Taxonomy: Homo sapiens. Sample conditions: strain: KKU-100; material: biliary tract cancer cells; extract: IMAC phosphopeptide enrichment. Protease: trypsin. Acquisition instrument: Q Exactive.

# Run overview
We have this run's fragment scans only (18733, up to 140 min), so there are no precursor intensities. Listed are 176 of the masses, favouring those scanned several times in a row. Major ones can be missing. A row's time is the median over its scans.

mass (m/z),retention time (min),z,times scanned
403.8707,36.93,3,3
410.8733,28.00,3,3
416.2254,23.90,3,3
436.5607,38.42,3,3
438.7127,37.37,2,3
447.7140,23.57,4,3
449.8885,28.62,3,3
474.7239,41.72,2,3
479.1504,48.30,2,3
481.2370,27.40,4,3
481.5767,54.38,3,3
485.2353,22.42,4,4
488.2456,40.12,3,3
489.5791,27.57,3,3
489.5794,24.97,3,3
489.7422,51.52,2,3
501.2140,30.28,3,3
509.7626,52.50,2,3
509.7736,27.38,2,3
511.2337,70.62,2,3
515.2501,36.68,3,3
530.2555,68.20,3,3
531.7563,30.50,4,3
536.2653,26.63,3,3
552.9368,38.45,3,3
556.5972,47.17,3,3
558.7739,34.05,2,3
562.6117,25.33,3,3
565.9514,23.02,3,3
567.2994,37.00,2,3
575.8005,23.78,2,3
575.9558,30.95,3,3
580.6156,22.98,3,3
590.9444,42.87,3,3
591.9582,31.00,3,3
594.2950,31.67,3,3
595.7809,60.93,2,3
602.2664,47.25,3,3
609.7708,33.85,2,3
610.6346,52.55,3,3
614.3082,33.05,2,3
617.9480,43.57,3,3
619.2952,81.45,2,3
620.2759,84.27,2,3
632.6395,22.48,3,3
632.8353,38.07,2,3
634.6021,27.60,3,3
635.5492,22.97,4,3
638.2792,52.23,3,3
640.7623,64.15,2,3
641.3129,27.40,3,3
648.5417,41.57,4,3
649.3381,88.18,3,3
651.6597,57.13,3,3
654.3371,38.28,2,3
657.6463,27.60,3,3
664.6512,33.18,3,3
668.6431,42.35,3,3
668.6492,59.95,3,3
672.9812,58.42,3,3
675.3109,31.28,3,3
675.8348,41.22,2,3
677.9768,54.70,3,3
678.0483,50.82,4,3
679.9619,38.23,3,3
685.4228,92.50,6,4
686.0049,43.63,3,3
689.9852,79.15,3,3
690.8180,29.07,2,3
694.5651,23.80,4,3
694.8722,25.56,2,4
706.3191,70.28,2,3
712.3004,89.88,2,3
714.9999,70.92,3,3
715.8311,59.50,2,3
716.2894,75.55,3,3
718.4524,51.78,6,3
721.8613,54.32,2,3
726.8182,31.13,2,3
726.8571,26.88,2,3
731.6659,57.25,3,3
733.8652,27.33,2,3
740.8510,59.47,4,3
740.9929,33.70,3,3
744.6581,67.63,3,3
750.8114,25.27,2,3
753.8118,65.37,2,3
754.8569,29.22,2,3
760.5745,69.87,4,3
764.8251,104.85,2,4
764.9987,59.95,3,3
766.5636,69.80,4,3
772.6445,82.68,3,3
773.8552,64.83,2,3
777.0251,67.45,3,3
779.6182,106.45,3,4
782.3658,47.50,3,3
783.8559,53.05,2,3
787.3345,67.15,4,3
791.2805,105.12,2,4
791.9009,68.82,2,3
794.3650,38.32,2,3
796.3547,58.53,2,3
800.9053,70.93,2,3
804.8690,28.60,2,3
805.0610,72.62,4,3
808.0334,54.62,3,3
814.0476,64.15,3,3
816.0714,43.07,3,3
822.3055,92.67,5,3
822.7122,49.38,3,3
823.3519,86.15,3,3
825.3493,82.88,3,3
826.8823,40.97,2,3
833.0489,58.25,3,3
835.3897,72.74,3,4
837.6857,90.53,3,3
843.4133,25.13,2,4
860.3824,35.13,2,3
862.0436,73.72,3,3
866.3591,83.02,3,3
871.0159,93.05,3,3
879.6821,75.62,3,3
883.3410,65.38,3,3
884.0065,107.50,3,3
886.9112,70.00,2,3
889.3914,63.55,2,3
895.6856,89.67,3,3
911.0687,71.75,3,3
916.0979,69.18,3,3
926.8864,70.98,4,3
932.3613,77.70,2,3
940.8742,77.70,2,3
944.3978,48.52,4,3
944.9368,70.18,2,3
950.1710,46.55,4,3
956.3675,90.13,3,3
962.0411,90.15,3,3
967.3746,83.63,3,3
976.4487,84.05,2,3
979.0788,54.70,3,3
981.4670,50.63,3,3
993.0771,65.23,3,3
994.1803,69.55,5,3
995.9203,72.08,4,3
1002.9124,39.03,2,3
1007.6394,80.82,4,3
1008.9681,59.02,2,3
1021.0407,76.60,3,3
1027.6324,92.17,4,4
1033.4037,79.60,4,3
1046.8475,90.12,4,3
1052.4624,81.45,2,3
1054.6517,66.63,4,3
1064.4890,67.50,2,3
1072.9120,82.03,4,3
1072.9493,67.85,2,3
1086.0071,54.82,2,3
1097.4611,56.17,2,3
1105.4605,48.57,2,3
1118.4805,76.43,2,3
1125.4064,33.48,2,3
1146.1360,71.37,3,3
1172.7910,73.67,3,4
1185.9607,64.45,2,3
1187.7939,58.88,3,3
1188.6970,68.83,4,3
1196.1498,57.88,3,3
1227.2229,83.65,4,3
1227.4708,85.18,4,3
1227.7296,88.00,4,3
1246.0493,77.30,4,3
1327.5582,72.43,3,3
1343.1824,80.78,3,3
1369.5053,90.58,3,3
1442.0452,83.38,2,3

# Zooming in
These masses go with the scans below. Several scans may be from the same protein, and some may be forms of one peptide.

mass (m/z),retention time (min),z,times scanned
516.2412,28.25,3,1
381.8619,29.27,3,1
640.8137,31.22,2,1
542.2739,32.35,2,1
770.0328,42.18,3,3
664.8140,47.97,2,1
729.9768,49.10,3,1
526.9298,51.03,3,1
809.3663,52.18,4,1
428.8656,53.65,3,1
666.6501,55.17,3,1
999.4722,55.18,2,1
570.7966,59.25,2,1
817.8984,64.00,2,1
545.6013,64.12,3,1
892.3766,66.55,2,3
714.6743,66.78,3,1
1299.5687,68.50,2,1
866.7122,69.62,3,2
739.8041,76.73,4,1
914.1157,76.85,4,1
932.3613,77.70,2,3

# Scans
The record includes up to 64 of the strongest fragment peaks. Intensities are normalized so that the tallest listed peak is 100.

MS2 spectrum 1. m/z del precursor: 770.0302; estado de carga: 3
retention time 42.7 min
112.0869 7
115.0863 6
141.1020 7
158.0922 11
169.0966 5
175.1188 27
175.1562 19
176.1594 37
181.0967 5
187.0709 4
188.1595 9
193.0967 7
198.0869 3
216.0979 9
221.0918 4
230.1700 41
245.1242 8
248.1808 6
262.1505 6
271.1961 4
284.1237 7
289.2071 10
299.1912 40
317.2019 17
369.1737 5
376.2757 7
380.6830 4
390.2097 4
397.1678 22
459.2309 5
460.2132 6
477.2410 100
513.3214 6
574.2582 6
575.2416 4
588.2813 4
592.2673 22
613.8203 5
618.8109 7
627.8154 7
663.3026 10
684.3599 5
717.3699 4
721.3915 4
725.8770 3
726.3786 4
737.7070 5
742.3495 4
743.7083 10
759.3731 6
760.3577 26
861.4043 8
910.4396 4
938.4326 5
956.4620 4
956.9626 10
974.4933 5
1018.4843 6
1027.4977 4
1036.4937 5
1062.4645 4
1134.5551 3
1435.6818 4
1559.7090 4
Assigned peaks: 175.12 = y1, 262.15 = y2, 390.21 = y3, 477.24 = y4, 592.27 = y5, 663.30 = y6, 760.36 = y7, 380.68 = y7++, 317.20 = b1, 627.82 = b10++, 684.36 = b11++, 158.09 = y1-NH3, 245.12 = y2-NH3, 459.23 = y4-H2O, 460.21 = y4-NH3, 574.26 = y5-H2O, 575.24 = y5-NH3, 742.35 = y7-H2O, 618.81 = b10-H2O++, 725.88 = b12-H3PO4++, 289.21 = a1, 141.10 = int PA-CO, 169.10 = int PA, 187.07 = int EG, 198.09 = int SQ-H2O, 216.10 = int SQ, 284.12 = int PAN[+0.9840], 112.09 = immonium R-NH3, 230.17 = intact tag, 726.38 = b12-H3PO4++ M+1
First choice: [+229.1629]-SPPREGSQGELT[+79.9663]PAN[+0.9840]SQSR - 0.90
From: COP9 signalosome complex subunit 1 (GPS1, Q13098)

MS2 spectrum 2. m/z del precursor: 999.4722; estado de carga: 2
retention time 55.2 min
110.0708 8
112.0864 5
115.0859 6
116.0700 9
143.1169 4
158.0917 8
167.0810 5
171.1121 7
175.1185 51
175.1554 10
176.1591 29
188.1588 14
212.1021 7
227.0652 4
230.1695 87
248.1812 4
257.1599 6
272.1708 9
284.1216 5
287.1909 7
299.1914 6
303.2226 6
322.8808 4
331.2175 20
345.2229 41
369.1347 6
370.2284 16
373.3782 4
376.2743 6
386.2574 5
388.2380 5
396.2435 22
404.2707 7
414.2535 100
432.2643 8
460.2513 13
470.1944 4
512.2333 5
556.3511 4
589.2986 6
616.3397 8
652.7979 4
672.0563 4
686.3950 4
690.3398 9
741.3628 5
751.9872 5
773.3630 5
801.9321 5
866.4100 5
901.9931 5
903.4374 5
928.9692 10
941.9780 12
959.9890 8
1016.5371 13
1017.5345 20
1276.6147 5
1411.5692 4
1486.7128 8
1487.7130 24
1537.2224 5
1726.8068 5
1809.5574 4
Assigned peaks: 175.12 = y1, 345.22 = y3, 460.25 = y4, 589.30 = y5, 690.34 = y6, 1016.54 = y9, 1486.71 = y14, 331.22 = b1, 512.23 = b2, 158.09 = y1-NH3, 257.16 = y2-NH3, 414.25 = b2-H3PO4, 303.22 = a1, 112.09 = immonium R-NH3, 230.17 = intact tag
First choice: [+229.1629]-TT[+79.9663]PNSGDVQVTEDAVR - 0.95
From: General transcription factor IIF subunit 1 (GTF2F1, P35269)

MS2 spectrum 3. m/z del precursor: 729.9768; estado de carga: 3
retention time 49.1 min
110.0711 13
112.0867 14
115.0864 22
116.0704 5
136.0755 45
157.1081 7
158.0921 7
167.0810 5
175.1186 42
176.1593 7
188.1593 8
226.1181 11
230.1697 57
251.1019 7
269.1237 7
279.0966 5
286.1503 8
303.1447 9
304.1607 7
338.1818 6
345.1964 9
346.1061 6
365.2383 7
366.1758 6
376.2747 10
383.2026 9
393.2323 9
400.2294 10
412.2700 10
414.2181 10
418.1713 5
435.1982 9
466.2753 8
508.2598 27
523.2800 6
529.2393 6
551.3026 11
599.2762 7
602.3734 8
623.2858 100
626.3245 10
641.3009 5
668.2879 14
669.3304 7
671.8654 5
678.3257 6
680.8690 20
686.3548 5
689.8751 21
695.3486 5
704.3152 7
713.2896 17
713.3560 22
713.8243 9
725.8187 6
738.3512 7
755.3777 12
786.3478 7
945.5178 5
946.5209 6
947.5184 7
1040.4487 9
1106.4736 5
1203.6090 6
Assigned peaks: 175.12 = y1, 304.16 = y2, 686.35 = y5, 393.23 = b1, 508.26 = b2, 623.29 = b3, 786.35 = b4, 529.24 = b6++, 668.29 = b8++, 157.11 = y1-H2O, 158.09 = y1-NH3, 286.15 = y2-H2O, 669.33 = y5-NH3, 755.38 = y6-H3PO4, 418.17 = y6-H2O++, 1040.45 = b6-NH3, 365.24 = a1, 251.10 = int DY-CO, 279.10 = int DY, 383.20 = int PER, 435.20 = int DYR, 112.09 = immonium R-NH3, 136.08 = immonium Y, 230.17 = intact tag
First choice: [+229.1629]-YDDYRDYDS[+79.9663]PERER - 0.99
From: RNA-binding protein 5 (RBM5, P52756)

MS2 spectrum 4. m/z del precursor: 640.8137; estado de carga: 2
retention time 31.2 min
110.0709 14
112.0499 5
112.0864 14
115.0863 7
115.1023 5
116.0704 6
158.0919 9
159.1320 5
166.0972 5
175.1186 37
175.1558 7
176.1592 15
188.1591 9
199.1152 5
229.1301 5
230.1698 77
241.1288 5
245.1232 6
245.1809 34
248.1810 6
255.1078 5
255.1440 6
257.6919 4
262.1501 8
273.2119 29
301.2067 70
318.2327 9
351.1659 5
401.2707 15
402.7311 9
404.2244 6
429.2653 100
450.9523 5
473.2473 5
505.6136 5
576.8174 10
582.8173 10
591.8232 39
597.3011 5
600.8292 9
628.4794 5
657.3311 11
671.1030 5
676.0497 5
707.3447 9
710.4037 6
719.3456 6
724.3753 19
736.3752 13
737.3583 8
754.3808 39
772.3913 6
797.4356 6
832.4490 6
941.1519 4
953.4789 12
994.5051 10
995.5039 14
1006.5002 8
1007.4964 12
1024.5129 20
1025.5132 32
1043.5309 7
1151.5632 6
Assigned peaks: 175.12 = y1, 262.15 = y2, 404.22 = y4, 301.21 = b1, 429.27 = b2, 710.40 = b5, 158.09 = y1-NH3, 245.12 = y2-NH3, 473.25 = y5-H3PO4, 657.33 = y7-H3PO4, 754.38 = y8-H3PO4, 273.21 = a1, 401.27 = a2, 591.82 = precursor-H3PO4++, 112.09 = immonium R-NH3, 230.17 = intact tag
First choice: [+229.1629]-AQPPSS[+79.9663]AASR - 0.95
From: Eukaryotic translation initiation factor 4 gamma 1 (EIF4G1, Q04637)

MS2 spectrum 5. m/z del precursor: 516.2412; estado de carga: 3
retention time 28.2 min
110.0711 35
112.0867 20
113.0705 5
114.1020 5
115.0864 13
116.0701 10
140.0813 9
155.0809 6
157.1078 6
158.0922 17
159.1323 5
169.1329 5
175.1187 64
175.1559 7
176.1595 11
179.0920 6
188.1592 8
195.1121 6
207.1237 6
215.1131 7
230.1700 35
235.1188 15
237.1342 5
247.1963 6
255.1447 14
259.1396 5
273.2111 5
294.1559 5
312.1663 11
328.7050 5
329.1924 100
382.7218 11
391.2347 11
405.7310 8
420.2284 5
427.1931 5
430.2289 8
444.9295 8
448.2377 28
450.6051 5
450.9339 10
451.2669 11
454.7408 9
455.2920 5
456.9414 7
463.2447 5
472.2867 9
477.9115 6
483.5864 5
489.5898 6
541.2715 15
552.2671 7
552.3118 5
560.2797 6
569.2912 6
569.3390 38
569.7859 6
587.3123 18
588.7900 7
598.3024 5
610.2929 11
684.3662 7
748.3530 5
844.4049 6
Assigned peaks: none
First choice: no reliable match

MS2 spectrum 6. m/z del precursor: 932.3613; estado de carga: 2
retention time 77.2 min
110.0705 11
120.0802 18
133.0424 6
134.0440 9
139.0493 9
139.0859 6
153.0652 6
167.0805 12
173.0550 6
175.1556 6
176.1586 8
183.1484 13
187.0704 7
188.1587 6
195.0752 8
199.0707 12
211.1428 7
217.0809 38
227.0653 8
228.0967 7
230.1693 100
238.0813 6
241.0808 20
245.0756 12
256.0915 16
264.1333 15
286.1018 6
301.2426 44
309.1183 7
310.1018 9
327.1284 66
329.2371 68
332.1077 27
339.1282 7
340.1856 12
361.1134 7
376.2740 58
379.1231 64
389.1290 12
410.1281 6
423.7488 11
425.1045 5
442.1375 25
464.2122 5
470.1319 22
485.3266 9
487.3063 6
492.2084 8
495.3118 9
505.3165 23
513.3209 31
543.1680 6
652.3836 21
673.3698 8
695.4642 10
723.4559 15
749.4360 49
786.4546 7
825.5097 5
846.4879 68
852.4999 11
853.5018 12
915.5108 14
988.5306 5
Assigned peaks: 134.04 = y1, 329.24 = b1, 513.32 = b3, 723.46 = b5, 852.50 = b6, 217.08 = y2-H3PO4, 332.11 = y3-H3PO4, 389.13 = y4-H3PO4, 495.31 = b3-H2O, 301.24 = a1, 485.33 = a3, 695.46 = a5, 340.19 = int PLE, 230.17 = intact tag, 853.50 = b6 M+1
First choice: [+229.1629]-VPSPLEGS[+79.9663]EGDGDT[+79.9663]D - 0.99
From: Pseudouridylate synthase 1 homolog (PUS1, Q9Y606)

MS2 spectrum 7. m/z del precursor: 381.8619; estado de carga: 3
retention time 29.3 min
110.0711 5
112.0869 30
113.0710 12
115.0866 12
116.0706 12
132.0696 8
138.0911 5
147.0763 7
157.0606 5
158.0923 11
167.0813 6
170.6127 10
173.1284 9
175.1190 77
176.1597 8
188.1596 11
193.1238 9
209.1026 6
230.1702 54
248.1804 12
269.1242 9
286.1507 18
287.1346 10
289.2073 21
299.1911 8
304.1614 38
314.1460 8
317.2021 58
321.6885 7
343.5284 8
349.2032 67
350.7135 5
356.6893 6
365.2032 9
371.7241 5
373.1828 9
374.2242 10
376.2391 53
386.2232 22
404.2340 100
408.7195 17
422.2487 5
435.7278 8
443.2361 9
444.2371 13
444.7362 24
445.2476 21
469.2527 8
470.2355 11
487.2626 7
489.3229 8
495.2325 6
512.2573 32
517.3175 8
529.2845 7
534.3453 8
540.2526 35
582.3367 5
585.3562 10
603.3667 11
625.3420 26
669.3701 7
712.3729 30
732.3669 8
Assigned peaks: 175.12 = y1, 304.16 = y2, 317.20 = b1, 404.23 = b2, 517.32 = b3, 158.09 = y1-NH3, 286.15 = y2-H2O, 287.13 = y2-NH3, 443.24 = y3-NH3, 529.28 = y4-H3PO4, 321.69 = y5-H3PO4++, 365.20 = y6-H3PO4++, 386.22 = b2-H2O, 371.72 = b5-H3PO4++, 289.21 = a1, 376.24 = a2, 489.32 = a3, 349.20 = precursor-H3PO4+++, 112.09 = immonium R-NH3, 230.17 = intact tag
First choice: [+229.1629]-SSLS[+79.9663]RER - 0.99
From: Eukaryotic translation initiation factor 4 gamma 1 (EIF4G1, Q04637)

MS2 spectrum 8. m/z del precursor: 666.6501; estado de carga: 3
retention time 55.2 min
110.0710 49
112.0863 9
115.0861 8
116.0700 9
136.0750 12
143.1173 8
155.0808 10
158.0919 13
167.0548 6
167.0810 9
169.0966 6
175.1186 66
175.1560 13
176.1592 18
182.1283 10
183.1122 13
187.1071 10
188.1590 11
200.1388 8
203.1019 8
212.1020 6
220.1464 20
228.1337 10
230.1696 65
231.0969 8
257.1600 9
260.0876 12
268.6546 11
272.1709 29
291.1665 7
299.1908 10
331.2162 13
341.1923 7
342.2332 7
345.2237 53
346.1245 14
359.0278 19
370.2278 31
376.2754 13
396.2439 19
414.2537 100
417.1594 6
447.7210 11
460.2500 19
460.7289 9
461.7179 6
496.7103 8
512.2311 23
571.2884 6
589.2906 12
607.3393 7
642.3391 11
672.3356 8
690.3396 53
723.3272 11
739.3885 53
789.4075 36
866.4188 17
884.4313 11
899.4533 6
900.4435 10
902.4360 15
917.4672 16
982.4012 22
Same neutral mass as scan 2, at another charge and at about the same time. Recurring here: that scan's b1, b2, y1, y3, y4, y5 and y6.
Assigned peaks: 175.12 = y1, 345.22 = y3, 460.25 = y4, 589.29 = y5, 690.34 = y6, 789.41 = y7, 917.47 = y8, 331.22 = b1, 512.23 = b2, 723.33 = b4, 982.40 = b7, 158.09 = y1-NH3, 257.16 = y2-NH3, 672.34 = y6-H2O, 899.45 = y8-H2O, 900.44 = y8-NH3, 414.25 = b2-H3PO4, 884.43 = b7-H3PO4, 200.14 = int VQ-CO, 203.10 = int TE-CO, 212.10 = int PN, 228.13 = int VQ, 231.10 = int TE, 260.09 = int SGD, 346.12 = int TED, 417.16 = int TEDA, 112.09 = immonium R-NH3, 230.17 = intact tag
First choice: [+229.1629]-TT[+79.9663]PNSGDVQVTEDAVR - 0.98
From: General transcription factor IIF subunit 1 (GTF2F1, P35269)

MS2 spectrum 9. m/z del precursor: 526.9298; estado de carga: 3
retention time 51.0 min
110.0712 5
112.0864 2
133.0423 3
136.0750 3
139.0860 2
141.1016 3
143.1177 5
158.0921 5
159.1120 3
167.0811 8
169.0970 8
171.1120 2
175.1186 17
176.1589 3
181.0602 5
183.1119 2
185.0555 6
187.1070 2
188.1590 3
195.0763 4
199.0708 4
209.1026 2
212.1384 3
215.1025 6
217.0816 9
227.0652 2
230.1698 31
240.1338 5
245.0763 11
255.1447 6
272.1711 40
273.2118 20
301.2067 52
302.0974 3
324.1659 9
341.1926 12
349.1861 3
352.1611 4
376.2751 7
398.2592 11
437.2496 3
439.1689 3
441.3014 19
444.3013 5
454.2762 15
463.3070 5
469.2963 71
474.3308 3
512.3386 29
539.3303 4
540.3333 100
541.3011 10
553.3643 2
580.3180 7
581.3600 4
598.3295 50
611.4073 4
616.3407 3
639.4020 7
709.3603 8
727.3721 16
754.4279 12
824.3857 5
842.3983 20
Assigned peaks: 175.12 = y1, 272.17 = y2, 439.17 = y3, 301.21 = b1, 398.26 = b2, 469.30 = b3, 540.33 = b4, 639.40 = b5, 754.43 = b6, 158.09 = y1-NH3, 255.14 = y2-NH3, 341.19 = y3-H3PO4, 454.28 = y4-H3PO4, 598.33 = y6-H3PO4, 727.37 = y7-H3PO4, 842.40 = y8-H3PO4, 273.21 = a1, 441.30 = a3, 512.34 = a4, 611.41 = a5, 141.10 = int PA-CO, 143.12 = int AV-CO, 169.10 = int PA, 171.11 = int AV, 187.11 = int VD-CO, 215.10 = int VD, 217.08 = int DE-CO, 227.07 = int DE-H2O, 240.13 = int PAA, 245.08 = int DE, 302.10 = int DEG, 112.09 = immonium R-NH3, 230.17 = intact tag
First choice: [+229.1629]-APAAVDEGSIS[+79.9663]PR - 0.99
From: DNA excision repair protein ERCC-5 (ERCC5, P28715)

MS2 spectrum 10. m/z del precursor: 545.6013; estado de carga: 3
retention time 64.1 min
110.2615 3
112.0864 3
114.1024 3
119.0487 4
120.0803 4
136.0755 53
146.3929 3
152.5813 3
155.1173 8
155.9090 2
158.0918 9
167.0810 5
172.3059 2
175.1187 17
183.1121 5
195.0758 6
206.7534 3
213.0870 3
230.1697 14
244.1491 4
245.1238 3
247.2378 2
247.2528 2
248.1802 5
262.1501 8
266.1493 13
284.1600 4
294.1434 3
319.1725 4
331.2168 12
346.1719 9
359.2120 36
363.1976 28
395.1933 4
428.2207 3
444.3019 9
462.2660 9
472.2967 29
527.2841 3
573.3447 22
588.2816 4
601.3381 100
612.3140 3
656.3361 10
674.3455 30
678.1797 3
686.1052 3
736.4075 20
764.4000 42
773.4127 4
Assigned peaks: 175.12 = y1, 262.15 = y2, 363.20 = y3, 462.27 = y4, 359.21 = b1, 472.30 = b2, 601.34 = b3, 764.40 = b4, 158.09 = y1-NH3, 245.12 = y2-NH3, 346.17 = y3-NH3, 674.35 = y6-H3PO4, 773.41 = y7-H3PO4, 331.22 = a1, 444.30 = a2, 573.34 = a3, 736.41 = a4, 112.09 = immonium R-NH3, 136.08 = immonium Y, 230.17 = intact tag
First choice: [+229.1629]-EIEYVET[+79.9663]VTSR - 0.99
From: BAR/IMD domain-containing adapter protein 2-like 1 (BAIAP2L1, Q9UHR4)

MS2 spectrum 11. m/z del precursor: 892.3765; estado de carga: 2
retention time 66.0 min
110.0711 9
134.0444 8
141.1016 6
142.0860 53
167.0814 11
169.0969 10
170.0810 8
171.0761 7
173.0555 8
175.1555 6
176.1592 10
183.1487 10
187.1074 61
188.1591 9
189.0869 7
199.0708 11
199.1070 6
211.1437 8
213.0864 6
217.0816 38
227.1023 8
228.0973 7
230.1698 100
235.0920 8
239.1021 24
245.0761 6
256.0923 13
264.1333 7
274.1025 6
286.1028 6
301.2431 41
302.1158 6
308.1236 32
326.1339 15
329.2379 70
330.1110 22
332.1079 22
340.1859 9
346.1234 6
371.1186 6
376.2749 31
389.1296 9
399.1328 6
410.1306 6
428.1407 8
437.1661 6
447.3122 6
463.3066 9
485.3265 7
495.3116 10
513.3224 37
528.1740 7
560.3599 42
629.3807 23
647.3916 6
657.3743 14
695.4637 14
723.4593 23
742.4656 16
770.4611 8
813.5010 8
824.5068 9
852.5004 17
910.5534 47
Assigned peaks: 134.04 = y1, 235.09 = y2, 329.24 = b1, 513.32 = b3, 723.46 = b5, 852.50 = b6, 217.08 = y2-H2O, 332.11 = y3-H2O, 389.13 = y4-H2O, 495.31 = b3-H2O, 301.24 = a1, 485.33 = a3, 695.46 = a5, 824.51 = a6, 256.09 = int GDT-H2O, 274.10 = int GDT, 340.19 = int PLE, 230.17 = intact tag
First choice: [+229.1629]-VPSPLEGS[+79.9663]EGDGDTD - 0.45 or [+229.1629]-VPSPLEGSEGDGDT[+79.9663]D - 0.45
From: Pseudouridylate synthase 1 homolog (PUS1, Q9Y606)

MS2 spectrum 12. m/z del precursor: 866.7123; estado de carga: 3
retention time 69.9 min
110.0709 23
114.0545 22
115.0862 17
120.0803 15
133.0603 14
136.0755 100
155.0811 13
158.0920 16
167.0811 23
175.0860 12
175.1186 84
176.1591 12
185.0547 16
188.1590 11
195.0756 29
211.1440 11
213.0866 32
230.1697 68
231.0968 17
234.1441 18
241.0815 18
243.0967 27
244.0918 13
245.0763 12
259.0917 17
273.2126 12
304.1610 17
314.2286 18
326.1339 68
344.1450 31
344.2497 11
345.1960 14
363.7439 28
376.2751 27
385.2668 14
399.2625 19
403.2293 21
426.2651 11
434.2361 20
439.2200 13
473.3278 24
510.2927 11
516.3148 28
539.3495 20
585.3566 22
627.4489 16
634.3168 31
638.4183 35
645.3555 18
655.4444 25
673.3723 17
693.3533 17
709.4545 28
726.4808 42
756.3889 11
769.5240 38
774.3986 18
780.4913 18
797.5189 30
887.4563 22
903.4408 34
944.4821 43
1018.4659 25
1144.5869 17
Assigned peaks: 175.12 = y1, 304.16 = y2, 403.23 = y3, 516.31 = y4, 645.36 = y5, 774.40 = y6, 903.44 = y7, 655.44 = b4, 726.48 = b5, 363.74 = b5++, 797.52 = b6, 399.26 = b6++, 158.09 = y1-NH3, 756.39 = y6-H2O, 426.27 = b2-NH3, 539.35 = b3-NH3, 638.42 = b4-NH3, 709.45 = b5-NH3, 780.49 = b6-NH3, 627.45 = a4, 769.52 = a6, 136.08 = immonium Y, 230.17 = intact tag
First choice: [+229.1629]-RGLVAAYS[+79.9663]GDS[+79.9663]DNEEELVER - 0.65 or [+229.1629]-RGLVAAY[+79.9663]SGDS[+79.9663]DNEEELVER - 0.25 or [+229.1629]-RGLVAAY[+79.9663]S[+79.9663]GDSDNEEELVER - 0.05
From: RNA-binding protein 5 (RBM5, P52756)

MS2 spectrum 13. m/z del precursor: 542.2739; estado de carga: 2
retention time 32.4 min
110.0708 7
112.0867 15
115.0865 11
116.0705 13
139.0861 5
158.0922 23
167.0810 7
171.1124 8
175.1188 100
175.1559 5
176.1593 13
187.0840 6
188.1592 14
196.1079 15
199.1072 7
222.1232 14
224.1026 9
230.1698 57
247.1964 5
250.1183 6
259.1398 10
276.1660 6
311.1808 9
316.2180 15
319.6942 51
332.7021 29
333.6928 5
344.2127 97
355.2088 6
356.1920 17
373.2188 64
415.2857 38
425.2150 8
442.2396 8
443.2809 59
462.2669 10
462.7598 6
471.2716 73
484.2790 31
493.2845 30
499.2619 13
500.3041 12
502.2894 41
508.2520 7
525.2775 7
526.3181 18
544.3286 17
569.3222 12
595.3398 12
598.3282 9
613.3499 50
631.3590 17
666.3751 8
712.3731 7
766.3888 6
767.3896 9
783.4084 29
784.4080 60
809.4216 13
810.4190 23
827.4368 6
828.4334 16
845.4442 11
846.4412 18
Assigned peaks: 175.12 = y1, 276.17 = y2, 373.22 = y3, 344.21 = b1, 443.28 = b2, 544.33 = b3, 158.09 = y1-NH3, 259.14 = y2-NH3, 355.21 = y3-H2O, 356.19 = y3-NH3, 442.24 = y4-H3PO4, 526.32 = b3-H2O, 613.35 = b4-H3PO4, 316.22 = a1, 415.29 = a2, 493.28 = precursor-H3PO4++, 171.11 = int PT-CO, 199.11 = int PT, 112.09 = immonium R-NH3, 230.17 = intact tag
First choice: [+229.1629]-NVTS[+79.9663]PTR - 0.98
From: BTB/POZ domain-containing protein 10 (BTBD10, Q9BSF8)

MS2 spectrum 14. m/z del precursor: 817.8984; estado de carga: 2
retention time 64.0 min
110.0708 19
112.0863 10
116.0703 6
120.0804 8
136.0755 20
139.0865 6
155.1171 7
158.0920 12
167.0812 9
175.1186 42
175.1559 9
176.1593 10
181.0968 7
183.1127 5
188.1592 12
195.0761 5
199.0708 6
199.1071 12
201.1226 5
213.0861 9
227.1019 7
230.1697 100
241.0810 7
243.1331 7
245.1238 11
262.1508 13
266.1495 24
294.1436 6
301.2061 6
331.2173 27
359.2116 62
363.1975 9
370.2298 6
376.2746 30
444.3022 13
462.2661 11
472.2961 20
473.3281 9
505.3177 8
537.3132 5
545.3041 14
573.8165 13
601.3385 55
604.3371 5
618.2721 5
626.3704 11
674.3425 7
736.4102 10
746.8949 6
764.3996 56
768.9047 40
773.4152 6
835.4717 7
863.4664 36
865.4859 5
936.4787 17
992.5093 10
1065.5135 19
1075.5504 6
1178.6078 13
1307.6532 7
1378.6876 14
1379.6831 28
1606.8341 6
The same neutral mass as scan 10, in a different charge state and at about the same time. Shared peaks include scan 10's b1, b2, b3, b4, y1, y2, y3 and y4.
Assigned peaks: 175.12 = y1, 262.15 = y2, 363.20 = y3, 462.27 = y4, 359.21 = b1, 472.30 = b2, 601.34 = b3, 764.40 = b4, 863.47 = b5, 992.51 = b6, 158.09 = y1-NH3, 245.12 = y2-NH3, 545.30 = y5-H3PO4, 674.34 = y6-H3PO4, 773.42 = y7-H3PO4, 936.48 = y8-H3PO4, 1065.51 = y9-H3PO4, 1178.61 = y10-H3PO4, 1075.55 = b7-H3PO4, 331.22 = a1, 444.30 = a2, 736.41 = a4, 835.47 = a5, 768.90 = precursor-H3PO4++, 183.11 = int VT-H2O, 201.12 = int VT, 243.13 = int IE, 112.09 = immonium R-NH3, 136.08 = immonium Y, 230.17 = intact tag
First choice: [+229.1629]-EIEYVET[+79.9663]VTSR - 0.99
From: BAR/IMD domain-containing adapter protein 2-like 1 (BAIAP2L1, Q9UHR4)

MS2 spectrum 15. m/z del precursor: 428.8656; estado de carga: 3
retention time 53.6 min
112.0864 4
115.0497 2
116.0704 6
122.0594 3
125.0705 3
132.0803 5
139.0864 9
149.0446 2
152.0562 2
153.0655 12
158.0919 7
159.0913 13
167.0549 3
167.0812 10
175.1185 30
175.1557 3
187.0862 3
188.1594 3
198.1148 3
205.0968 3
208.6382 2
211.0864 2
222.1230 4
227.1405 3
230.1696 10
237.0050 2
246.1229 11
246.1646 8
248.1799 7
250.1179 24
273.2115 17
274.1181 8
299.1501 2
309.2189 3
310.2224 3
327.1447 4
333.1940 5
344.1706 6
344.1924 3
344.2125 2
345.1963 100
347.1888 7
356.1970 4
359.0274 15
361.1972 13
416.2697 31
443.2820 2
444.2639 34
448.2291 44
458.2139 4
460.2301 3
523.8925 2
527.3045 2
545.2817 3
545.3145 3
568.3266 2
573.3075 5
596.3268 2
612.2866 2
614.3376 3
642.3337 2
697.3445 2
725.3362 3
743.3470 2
Assigned peaks: 175.12 = y1, 361.20 = y2, 448.23 = y3, 545.28 = y4, 345.20 = b1, 444.26 = b2, 573.31 = b3, 158.09 = y1-NH3, 344.17 = y2-NH3, 743.35 = y6-H3PO4, 642.33 = b4-H3PO4, 416.27 = a2, 545.31 = a3, 246.12 = int SW-CO, 274.12 = int SW, 112.09 = immonium R-NH3, 159.09 = immonium W, 230.17 = intact tag
First choice: [+229.1629]-DVES[+79.9663]PSWR - 0.98
From: Unconventional myosin-Ic (MYO1C, O00159)

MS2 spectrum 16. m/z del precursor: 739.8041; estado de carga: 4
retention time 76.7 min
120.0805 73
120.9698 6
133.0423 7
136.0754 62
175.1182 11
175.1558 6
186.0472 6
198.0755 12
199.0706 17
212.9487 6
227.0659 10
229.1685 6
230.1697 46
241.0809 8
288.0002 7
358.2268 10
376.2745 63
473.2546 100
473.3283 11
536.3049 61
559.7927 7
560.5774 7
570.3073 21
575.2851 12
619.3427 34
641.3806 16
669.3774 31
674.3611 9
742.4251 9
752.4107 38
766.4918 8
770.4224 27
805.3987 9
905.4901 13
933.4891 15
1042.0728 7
Assigned peaks: 376.27 = y1, 536.30 = y2, 358.23 = b1, 473.25 = b2, 570.31 = b3, 669.38 = b4, 770.42 = b5, 933.49 = b6, 619.34 = y3-CH4SO, 752.41 = b5-H2O, 641.38 = a4, 742.43 = a5, 905.49 = a6, 120.08 = immonium F, 133.04 = immonium C(cam), 136.08 = immonium Y, 230.17 = intact tag
First choice: [+229.1629]-QDPVTYIS[+79.9663]ET[+79.9663]DEEDDFM[+15.9949]C[+57.0215]K[+229.1629] - 0.80 or [+229.1629]-QDPVTY[+79.9663]IS[+79.9663]ETDEEDDFM[+15.9949]C[+57.0215]K[+229.1629] - 0.05
From: Replication factor C subunit 1 (RFC1, P35251)

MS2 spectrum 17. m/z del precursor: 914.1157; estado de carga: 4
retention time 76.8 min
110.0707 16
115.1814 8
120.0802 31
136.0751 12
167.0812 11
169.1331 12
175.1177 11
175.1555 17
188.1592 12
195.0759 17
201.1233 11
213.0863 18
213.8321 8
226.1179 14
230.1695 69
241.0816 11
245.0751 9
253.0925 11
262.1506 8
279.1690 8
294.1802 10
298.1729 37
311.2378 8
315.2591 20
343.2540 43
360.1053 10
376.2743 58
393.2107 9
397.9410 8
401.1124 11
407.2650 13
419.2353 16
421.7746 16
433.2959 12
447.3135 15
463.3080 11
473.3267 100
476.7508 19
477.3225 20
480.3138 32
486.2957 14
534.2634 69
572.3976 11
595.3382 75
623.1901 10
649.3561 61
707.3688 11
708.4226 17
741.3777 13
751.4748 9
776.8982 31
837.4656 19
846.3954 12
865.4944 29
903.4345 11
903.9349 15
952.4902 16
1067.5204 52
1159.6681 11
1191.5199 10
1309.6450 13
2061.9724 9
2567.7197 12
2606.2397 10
Assigned peaks: 376.27 = y1, 473.33 = y2, 572.40 = y3, 421.77 = y6++, 486.30 = y7++, 343.25 = b1, 480.31 = b2, 595.34 = b3, 298.17 = b3++, 708.42 = b4, 837.47 = b5, 419.24 = b5++, 952.49 = b6, 476.75 = b6++, 1067.52 = b7, 534.26 = b7++, 1309.65 = b9, 649.36 = y11-H3PO4++, 315.26 = a1, 245.08 = int ED, 253.09 = int HD, 360.11 = int EDD, 110.07 = immonium H, 230.17 = intact tag
First choice: [+229.1629]-IHDLEDDLEM[+15.9949]S[+79.9663]S[+79.9663]DAS[+79.9663]DAS[+79.9663]GEEGGRVPK[+229.1629] - 0.95
From: General transcription factor IIF subunit 1 (GTF2F1, P35269)

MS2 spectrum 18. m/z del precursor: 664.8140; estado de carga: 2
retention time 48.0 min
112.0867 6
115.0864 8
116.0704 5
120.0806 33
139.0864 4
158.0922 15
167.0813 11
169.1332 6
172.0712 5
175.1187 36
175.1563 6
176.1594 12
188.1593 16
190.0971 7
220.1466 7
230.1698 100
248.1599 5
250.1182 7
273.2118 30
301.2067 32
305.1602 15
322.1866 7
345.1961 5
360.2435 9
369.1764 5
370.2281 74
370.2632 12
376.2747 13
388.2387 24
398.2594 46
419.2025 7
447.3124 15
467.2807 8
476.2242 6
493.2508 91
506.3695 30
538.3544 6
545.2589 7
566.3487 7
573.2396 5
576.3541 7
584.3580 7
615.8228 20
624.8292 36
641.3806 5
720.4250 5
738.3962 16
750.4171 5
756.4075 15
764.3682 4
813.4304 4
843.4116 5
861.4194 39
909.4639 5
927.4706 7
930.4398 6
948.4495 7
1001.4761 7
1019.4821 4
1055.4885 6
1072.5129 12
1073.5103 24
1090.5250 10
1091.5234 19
Assigned peaks: 175.12 = y1, 322.19 = y2, 493.25 = y4, 764.37 = y7, 861.42 = y8, 301.21 = b1, 158.09 = y1-NH3, 305.16 = y2-NH3, 419.20 = y3-NH3, 476.22 = y4-NH3, 843.41 = y8-H2O, 930.44 = y9-H3PO4, 370.23 = b2-H3PO4, 467.28 = b3-H3PO4, 566.35 = b4-H3PO4, 738.40 = b6-H3PO4, 909.46 = b8-H3PO4, 273.21 = a1, 615.82 = precursor-H3PO4++, 172.07 = int GN, 369.18 = int PVGD, 112.09 = immonium R-NH3, 120.08 = immonium F, 230.17 = intact tag
First choice: [+229.1629]-AS[+79.9663]PVGDGNFR - 0.99
From: C2 domain-containing protein 5 (C2CD5, Q86YS7)

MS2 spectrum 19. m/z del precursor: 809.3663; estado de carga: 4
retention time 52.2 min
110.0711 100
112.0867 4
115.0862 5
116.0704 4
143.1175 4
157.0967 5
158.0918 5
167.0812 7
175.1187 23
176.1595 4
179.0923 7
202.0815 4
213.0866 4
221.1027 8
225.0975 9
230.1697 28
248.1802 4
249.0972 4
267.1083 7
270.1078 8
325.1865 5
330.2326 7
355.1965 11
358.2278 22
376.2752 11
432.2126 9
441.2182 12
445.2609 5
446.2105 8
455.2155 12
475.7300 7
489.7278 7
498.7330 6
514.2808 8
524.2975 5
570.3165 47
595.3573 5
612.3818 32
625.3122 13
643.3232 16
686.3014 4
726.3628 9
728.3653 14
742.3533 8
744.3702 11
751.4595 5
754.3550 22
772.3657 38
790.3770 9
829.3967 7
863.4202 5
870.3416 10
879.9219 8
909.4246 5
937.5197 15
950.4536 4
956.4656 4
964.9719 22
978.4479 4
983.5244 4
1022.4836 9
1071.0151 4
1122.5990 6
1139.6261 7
Assigned peaks: 175.12 = y1, 612.38 = y5, 1139.63 = y10, 570.32 = y10++, 728.37 = y13++, 829.40 = y15++, 879.92 = y16++, 964.97 = y18++, 1022.48 = y19++, 1071.02 = y20++, 358.23 = b1, 445.26 = b2, 790.38 = b5, 158.09 = y1-NH3, 595.36 = y5-NH3, 751.46 = y6-NH3, 937.52 = y8-NH3, 1122.60 = y10-NH3, 956.47 = y18-NH3++, 514.28 = b3-H2O, 643.32 = b4-H2O, 772.37 = b5-H2O, 909.42 = b6-H2O, 455.22 = b6-H2O++, 498.73 = b7-H3PO4++, 330.23 = a1, 202.08 = int NS, 213.09 = int PN[+0.9840], 249.10 = int EH-H2O, 267.11 = int EH, 270.11 = int PN[+0.9840]G, 325.19 = int PLN, 110.07 = immonium H, 112.09 = immonium R-NH3, 230.17 = intact tag
First choice: [+229.1629]-QSSEEHS[+79.9663]PN[+0.9840]GLTSDNSDGQGERPLNLR - 0.50 or [+229.1629]-QSS[+79.9663]EEHSPNGLTSDNSDGQGERPLNLR via the M+1 peak - 0.35
From: NGFI-A-binding protein 1 (NAB1, Q13506)

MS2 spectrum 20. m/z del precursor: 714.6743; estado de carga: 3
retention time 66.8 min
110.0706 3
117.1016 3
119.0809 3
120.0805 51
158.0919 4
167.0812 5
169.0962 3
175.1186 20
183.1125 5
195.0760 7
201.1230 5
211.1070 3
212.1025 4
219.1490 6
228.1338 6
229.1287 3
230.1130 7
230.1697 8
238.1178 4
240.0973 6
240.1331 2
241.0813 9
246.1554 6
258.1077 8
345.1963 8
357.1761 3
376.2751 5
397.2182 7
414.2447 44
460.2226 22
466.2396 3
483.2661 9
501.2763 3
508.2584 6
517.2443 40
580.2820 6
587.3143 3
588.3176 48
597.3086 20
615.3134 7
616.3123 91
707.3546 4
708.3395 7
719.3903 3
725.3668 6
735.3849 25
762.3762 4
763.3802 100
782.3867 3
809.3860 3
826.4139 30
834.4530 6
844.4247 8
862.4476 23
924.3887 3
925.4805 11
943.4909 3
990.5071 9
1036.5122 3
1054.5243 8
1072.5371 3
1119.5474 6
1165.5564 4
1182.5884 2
Assigned peaks: 175.12 = y1, 246.16 = y2, 414.24 = y4, 924.39 = y8, 345.20 = b1, 460.22 = b2, 517.24 = b3, 616.31 = b4, 763.38 = b5, 862.45 = b6, 990.51 = b7, 1119.55 = b8, 158.09 = y1-NH3, 229.13 = y2-NH3, 397.22 = y4-NH3, 483.27 = y5-H3PO4, 597.31 = y6-H3PO4, 725.37 = y7-H3PO4, 826.41 = y8-H3PO4, 925.48 = y9-H3PO4, 1054.52 = y10-H3PO4, 1182.59 = y11-H3PO4, 588.32 = a4, 735.38 = a5, 834.45 = a6, 169.10 = int PA, 183.11 = int VT-H2O, 201.12 = int VT, 212.10 = int TQ-H2O, 228.13 = int VQ, 230.11 = int TQ, 240.10 = int QE-H2O, 240.13 = int PAA, 258.11 = int QE, 357.18 = int VQE, 120.08 = immonium F, 230.17 = intact tag
First choice: [+229.1629]-DDGVFVQEVTQNS[+79.9663]PAAR - 0.95
From: Neuroblast differentiation-associated protein AHNAK (AHNAK, Q09666)

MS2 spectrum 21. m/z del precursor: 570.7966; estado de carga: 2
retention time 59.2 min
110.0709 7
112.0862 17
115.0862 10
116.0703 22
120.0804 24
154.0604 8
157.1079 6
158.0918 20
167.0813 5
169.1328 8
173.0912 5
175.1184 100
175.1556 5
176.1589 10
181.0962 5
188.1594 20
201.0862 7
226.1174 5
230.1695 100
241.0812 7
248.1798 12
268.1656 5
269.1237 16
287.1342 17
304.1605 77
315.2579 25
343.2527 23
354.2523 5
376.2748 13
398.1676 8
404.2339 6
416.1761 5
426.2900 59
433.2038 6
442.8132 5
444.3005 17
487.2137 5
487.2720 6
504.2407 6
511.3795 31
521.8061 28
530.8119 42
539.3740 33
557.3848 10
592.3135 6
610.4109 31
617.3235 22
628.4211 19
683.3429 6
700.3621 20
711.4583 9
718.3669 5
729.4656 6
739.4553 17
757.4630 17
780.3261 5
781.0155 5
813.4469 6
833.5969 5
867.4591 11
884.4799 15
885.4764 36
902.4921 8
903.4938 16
Assigned peaks: 175.12 = y1, 304.16 = y2, 433.20 = y3, 504.24 = y4, 617.32 = y5, 343.25 = b1, 157.11 = y1-H2O, 158.09 = y1-NH3, 287.13 = y2-NH3, 416.18 = y3-NH3, 487.21 = y4-NH3, 700.36 = y6-H3PO4, 780.33 = y6-H2O, 426.29 = b2-H3PO4, 539.37 = b3-H3PO4, 610.41 = b4-H3PO4, 739.46 = b5-H3PO4, 315.26 = a1, 521.81 = precursor-H3PO4++, 173.09 = int AE-CO, 201.09 = int AE, 112.09 = immonium R-NH3, 230.17 = intact tag
First choice: [+229.1629]-LT[+79.9663]IAEER - 0.50 or [+229.1629]-LT[+79.9663]LAEER - 0.50
From: Small ribosomal subunit protein eS4, X isoform (RPS4X, P62701) (or a close relative)

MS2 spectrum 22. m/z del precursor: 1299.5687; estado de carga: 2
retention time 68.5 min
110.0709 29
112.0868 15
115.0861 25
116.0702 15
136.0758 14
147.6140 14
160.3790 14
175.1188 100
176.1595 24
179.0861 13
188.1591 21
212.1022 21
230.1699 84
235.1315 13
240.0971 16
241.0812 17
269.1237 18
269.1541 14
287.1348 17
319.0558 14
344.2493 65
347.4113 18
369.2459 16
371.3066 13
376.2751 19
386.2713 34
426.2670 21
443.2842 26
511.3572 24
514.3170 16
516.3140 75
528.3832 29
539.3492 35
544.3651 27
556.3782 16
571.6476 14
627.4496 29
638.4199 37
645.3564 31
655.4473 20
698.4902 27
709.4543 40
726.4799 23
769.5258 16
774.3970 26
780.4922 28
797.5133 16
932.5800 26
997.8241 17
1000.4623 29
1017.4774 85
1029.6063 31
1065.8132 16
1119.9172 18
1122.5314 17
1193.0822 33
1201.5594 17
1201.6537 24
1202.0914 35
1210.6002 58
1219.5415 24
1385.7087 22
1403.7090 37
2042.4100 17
Assigned peaks: 175.12 = y1, 516.31 = y4, 645.36 = y5, 774.40 = y6, 1017.48 = y8, 386.27 = b1, 556.38 = b3, 655.45 = b4, 726.48 = b5, 797.51 = b6, 287.13 = y2-NH3, 1000.46 = y8-NH3, 426.27 = b2-NH3, 539.35 = b3-NH3, 638.42 = b4-NH3, 709.45 = b5-NH3, 780.49 = b6-NH3, 1029.61 = b8-H3PO4, 1201.65 = b10-H3PO4, 528.38 = a3, 627.45 = a4, 698.49 = a5, 769.53 = a6, 112.09 = immonium R-NH3, 136.08 = immonium Y, 230.17 = intact tag
First choice: [+229.1629]-RGLVAAYS[+79.9663]GDS[+79.9663]DNEEELVER - 0.95 or [+229.1629]-RGLVAAY[+79.9663]S[+79.9663]GDSDNEEELVER - 0.05
From: RNA-binding protein 5 (RBM5, P52756)

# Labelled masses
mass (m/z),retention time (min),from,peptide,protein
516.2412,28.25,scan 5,unassigned,-
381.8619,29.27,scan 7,[+229.1629]-SSLS[+79.9663]RER,EIF4G1
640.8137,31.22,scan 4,[+229.1629]-AQPPSS[+79.9663]AASR,EIF4G1
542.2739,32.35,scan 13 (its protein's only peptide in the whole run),[+229.1629]-NVTS[+79.9663]PTR,BTBD10 (rests on one peptide)
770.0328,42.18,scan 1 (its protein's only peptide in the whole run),[+229.1629]-SPPREGSQGELT[+79.9663]PAN[+0.9840]SQSR,GPS1 (rests on one peptide)
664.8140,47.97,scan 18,[+229.1629]-AS[+79.9663]PVGDGNFR,C2CD5
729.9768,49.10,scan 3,[+229.1629]-YDDYRDYDS[+79.9663]PERER,RBM5
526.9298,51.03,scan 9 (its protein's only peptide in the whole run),[+229.1629]-APAAVDEGSIS[+79.9663]PR,ERCC5 (rests on one peptide)
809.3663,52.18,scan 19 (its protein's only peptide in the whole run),[+229.1629]-QSSEEHS[+79.9663]PN[+0.9840]GLTSDNSDGQGERPLNLR (modification uncertain),NAB1 (rests on one peptide)
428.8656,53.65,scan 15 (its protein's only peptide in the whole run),[+229.1629]-DVES[+79.9663]PSWR,MYO1C (rests on one peptide)
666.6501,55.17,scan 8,[+229.1629]-TT[+79.9663]PNSGDVQVTEDAVR,GTF2F1
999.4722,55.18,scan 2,[+229.1629]-TT[+79.9663]PNSGDVQVTEDAVR,GTF2F1
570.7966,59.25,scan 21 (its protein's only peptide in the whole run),[+229.1629]-LT[+79.9663]IAEER (I or L uncertain),RPS4X (or a close relative) (rests on one peptide)
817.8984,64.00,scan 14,[+229.1629]-EIEYVET[+79.9663]VTSR,BAIAP2L1
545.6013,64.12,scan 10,[+229.1629]-EIEYVET[+79.9663]VTSR,BAIAP2L1
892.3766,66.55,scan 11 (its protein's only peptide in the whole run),[+229.1629]-VPSPLEGS[+79.9663]EGDGDTD (site uncertain),PUS1 (rests on one peptide)
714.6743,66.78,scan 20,[+229.1629]-DDGVFVQEVTQNS[+79.9663]PAAR,AHNAK
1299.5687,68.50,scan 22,[+229.1629]-RGLVAAYS[+79.9663]GDS[+79.9663]DNEEELVER (site uncertain),RBM5
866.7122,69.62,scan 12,[+229.1629]-RGLVAAYS[+79.9663]GDS[+79.9663]DNEEELVER (site uncertain),RBM5
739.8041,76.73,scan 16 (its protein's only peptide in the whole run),[+229.1629]-QDPVTYIS[+79.9663]ET[+79.9663]DEEDDFM[+15.9949]C[+57.0215]K[+229.1629] (site uncertain),RFC1 (rests on one peptide)
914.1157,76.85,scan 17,[+229.1629]-IHDLEDDLEM[+15.9949]S[+79.9663]S[+79.9663]DAS[+79.9663]DAS[+79.9663]GEEGGRVPK[+229.1629],GTF2F1
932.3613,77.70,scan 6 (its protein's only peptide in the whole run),[+229.1629]-VPSPLEGS[+79.9663]EGDGDT[+79.9663]D,PUS1 (rests on one peptide)

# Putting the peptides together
- Scans 2, 8 and 17: 2 peptides of General transcription factor IIF subunit 1 (GTF2F1, P35269). These scans cover residues 207-233 and 445-460 of its 517 residues.
- Scans 3, 12 and 22: 2 peptides of RNA-binding protein 5 (RBM5, P52756). These scans cover residues 51-64 and 614-633 of its 815 residues.
- Scans 4 and 7: 2 peptides of Eukaryotic translation initiation factor 4 gamma 1 (EIF4G1, Q04637). These scans cover residues 56-65 and 1144-1150 of its 1599 residues.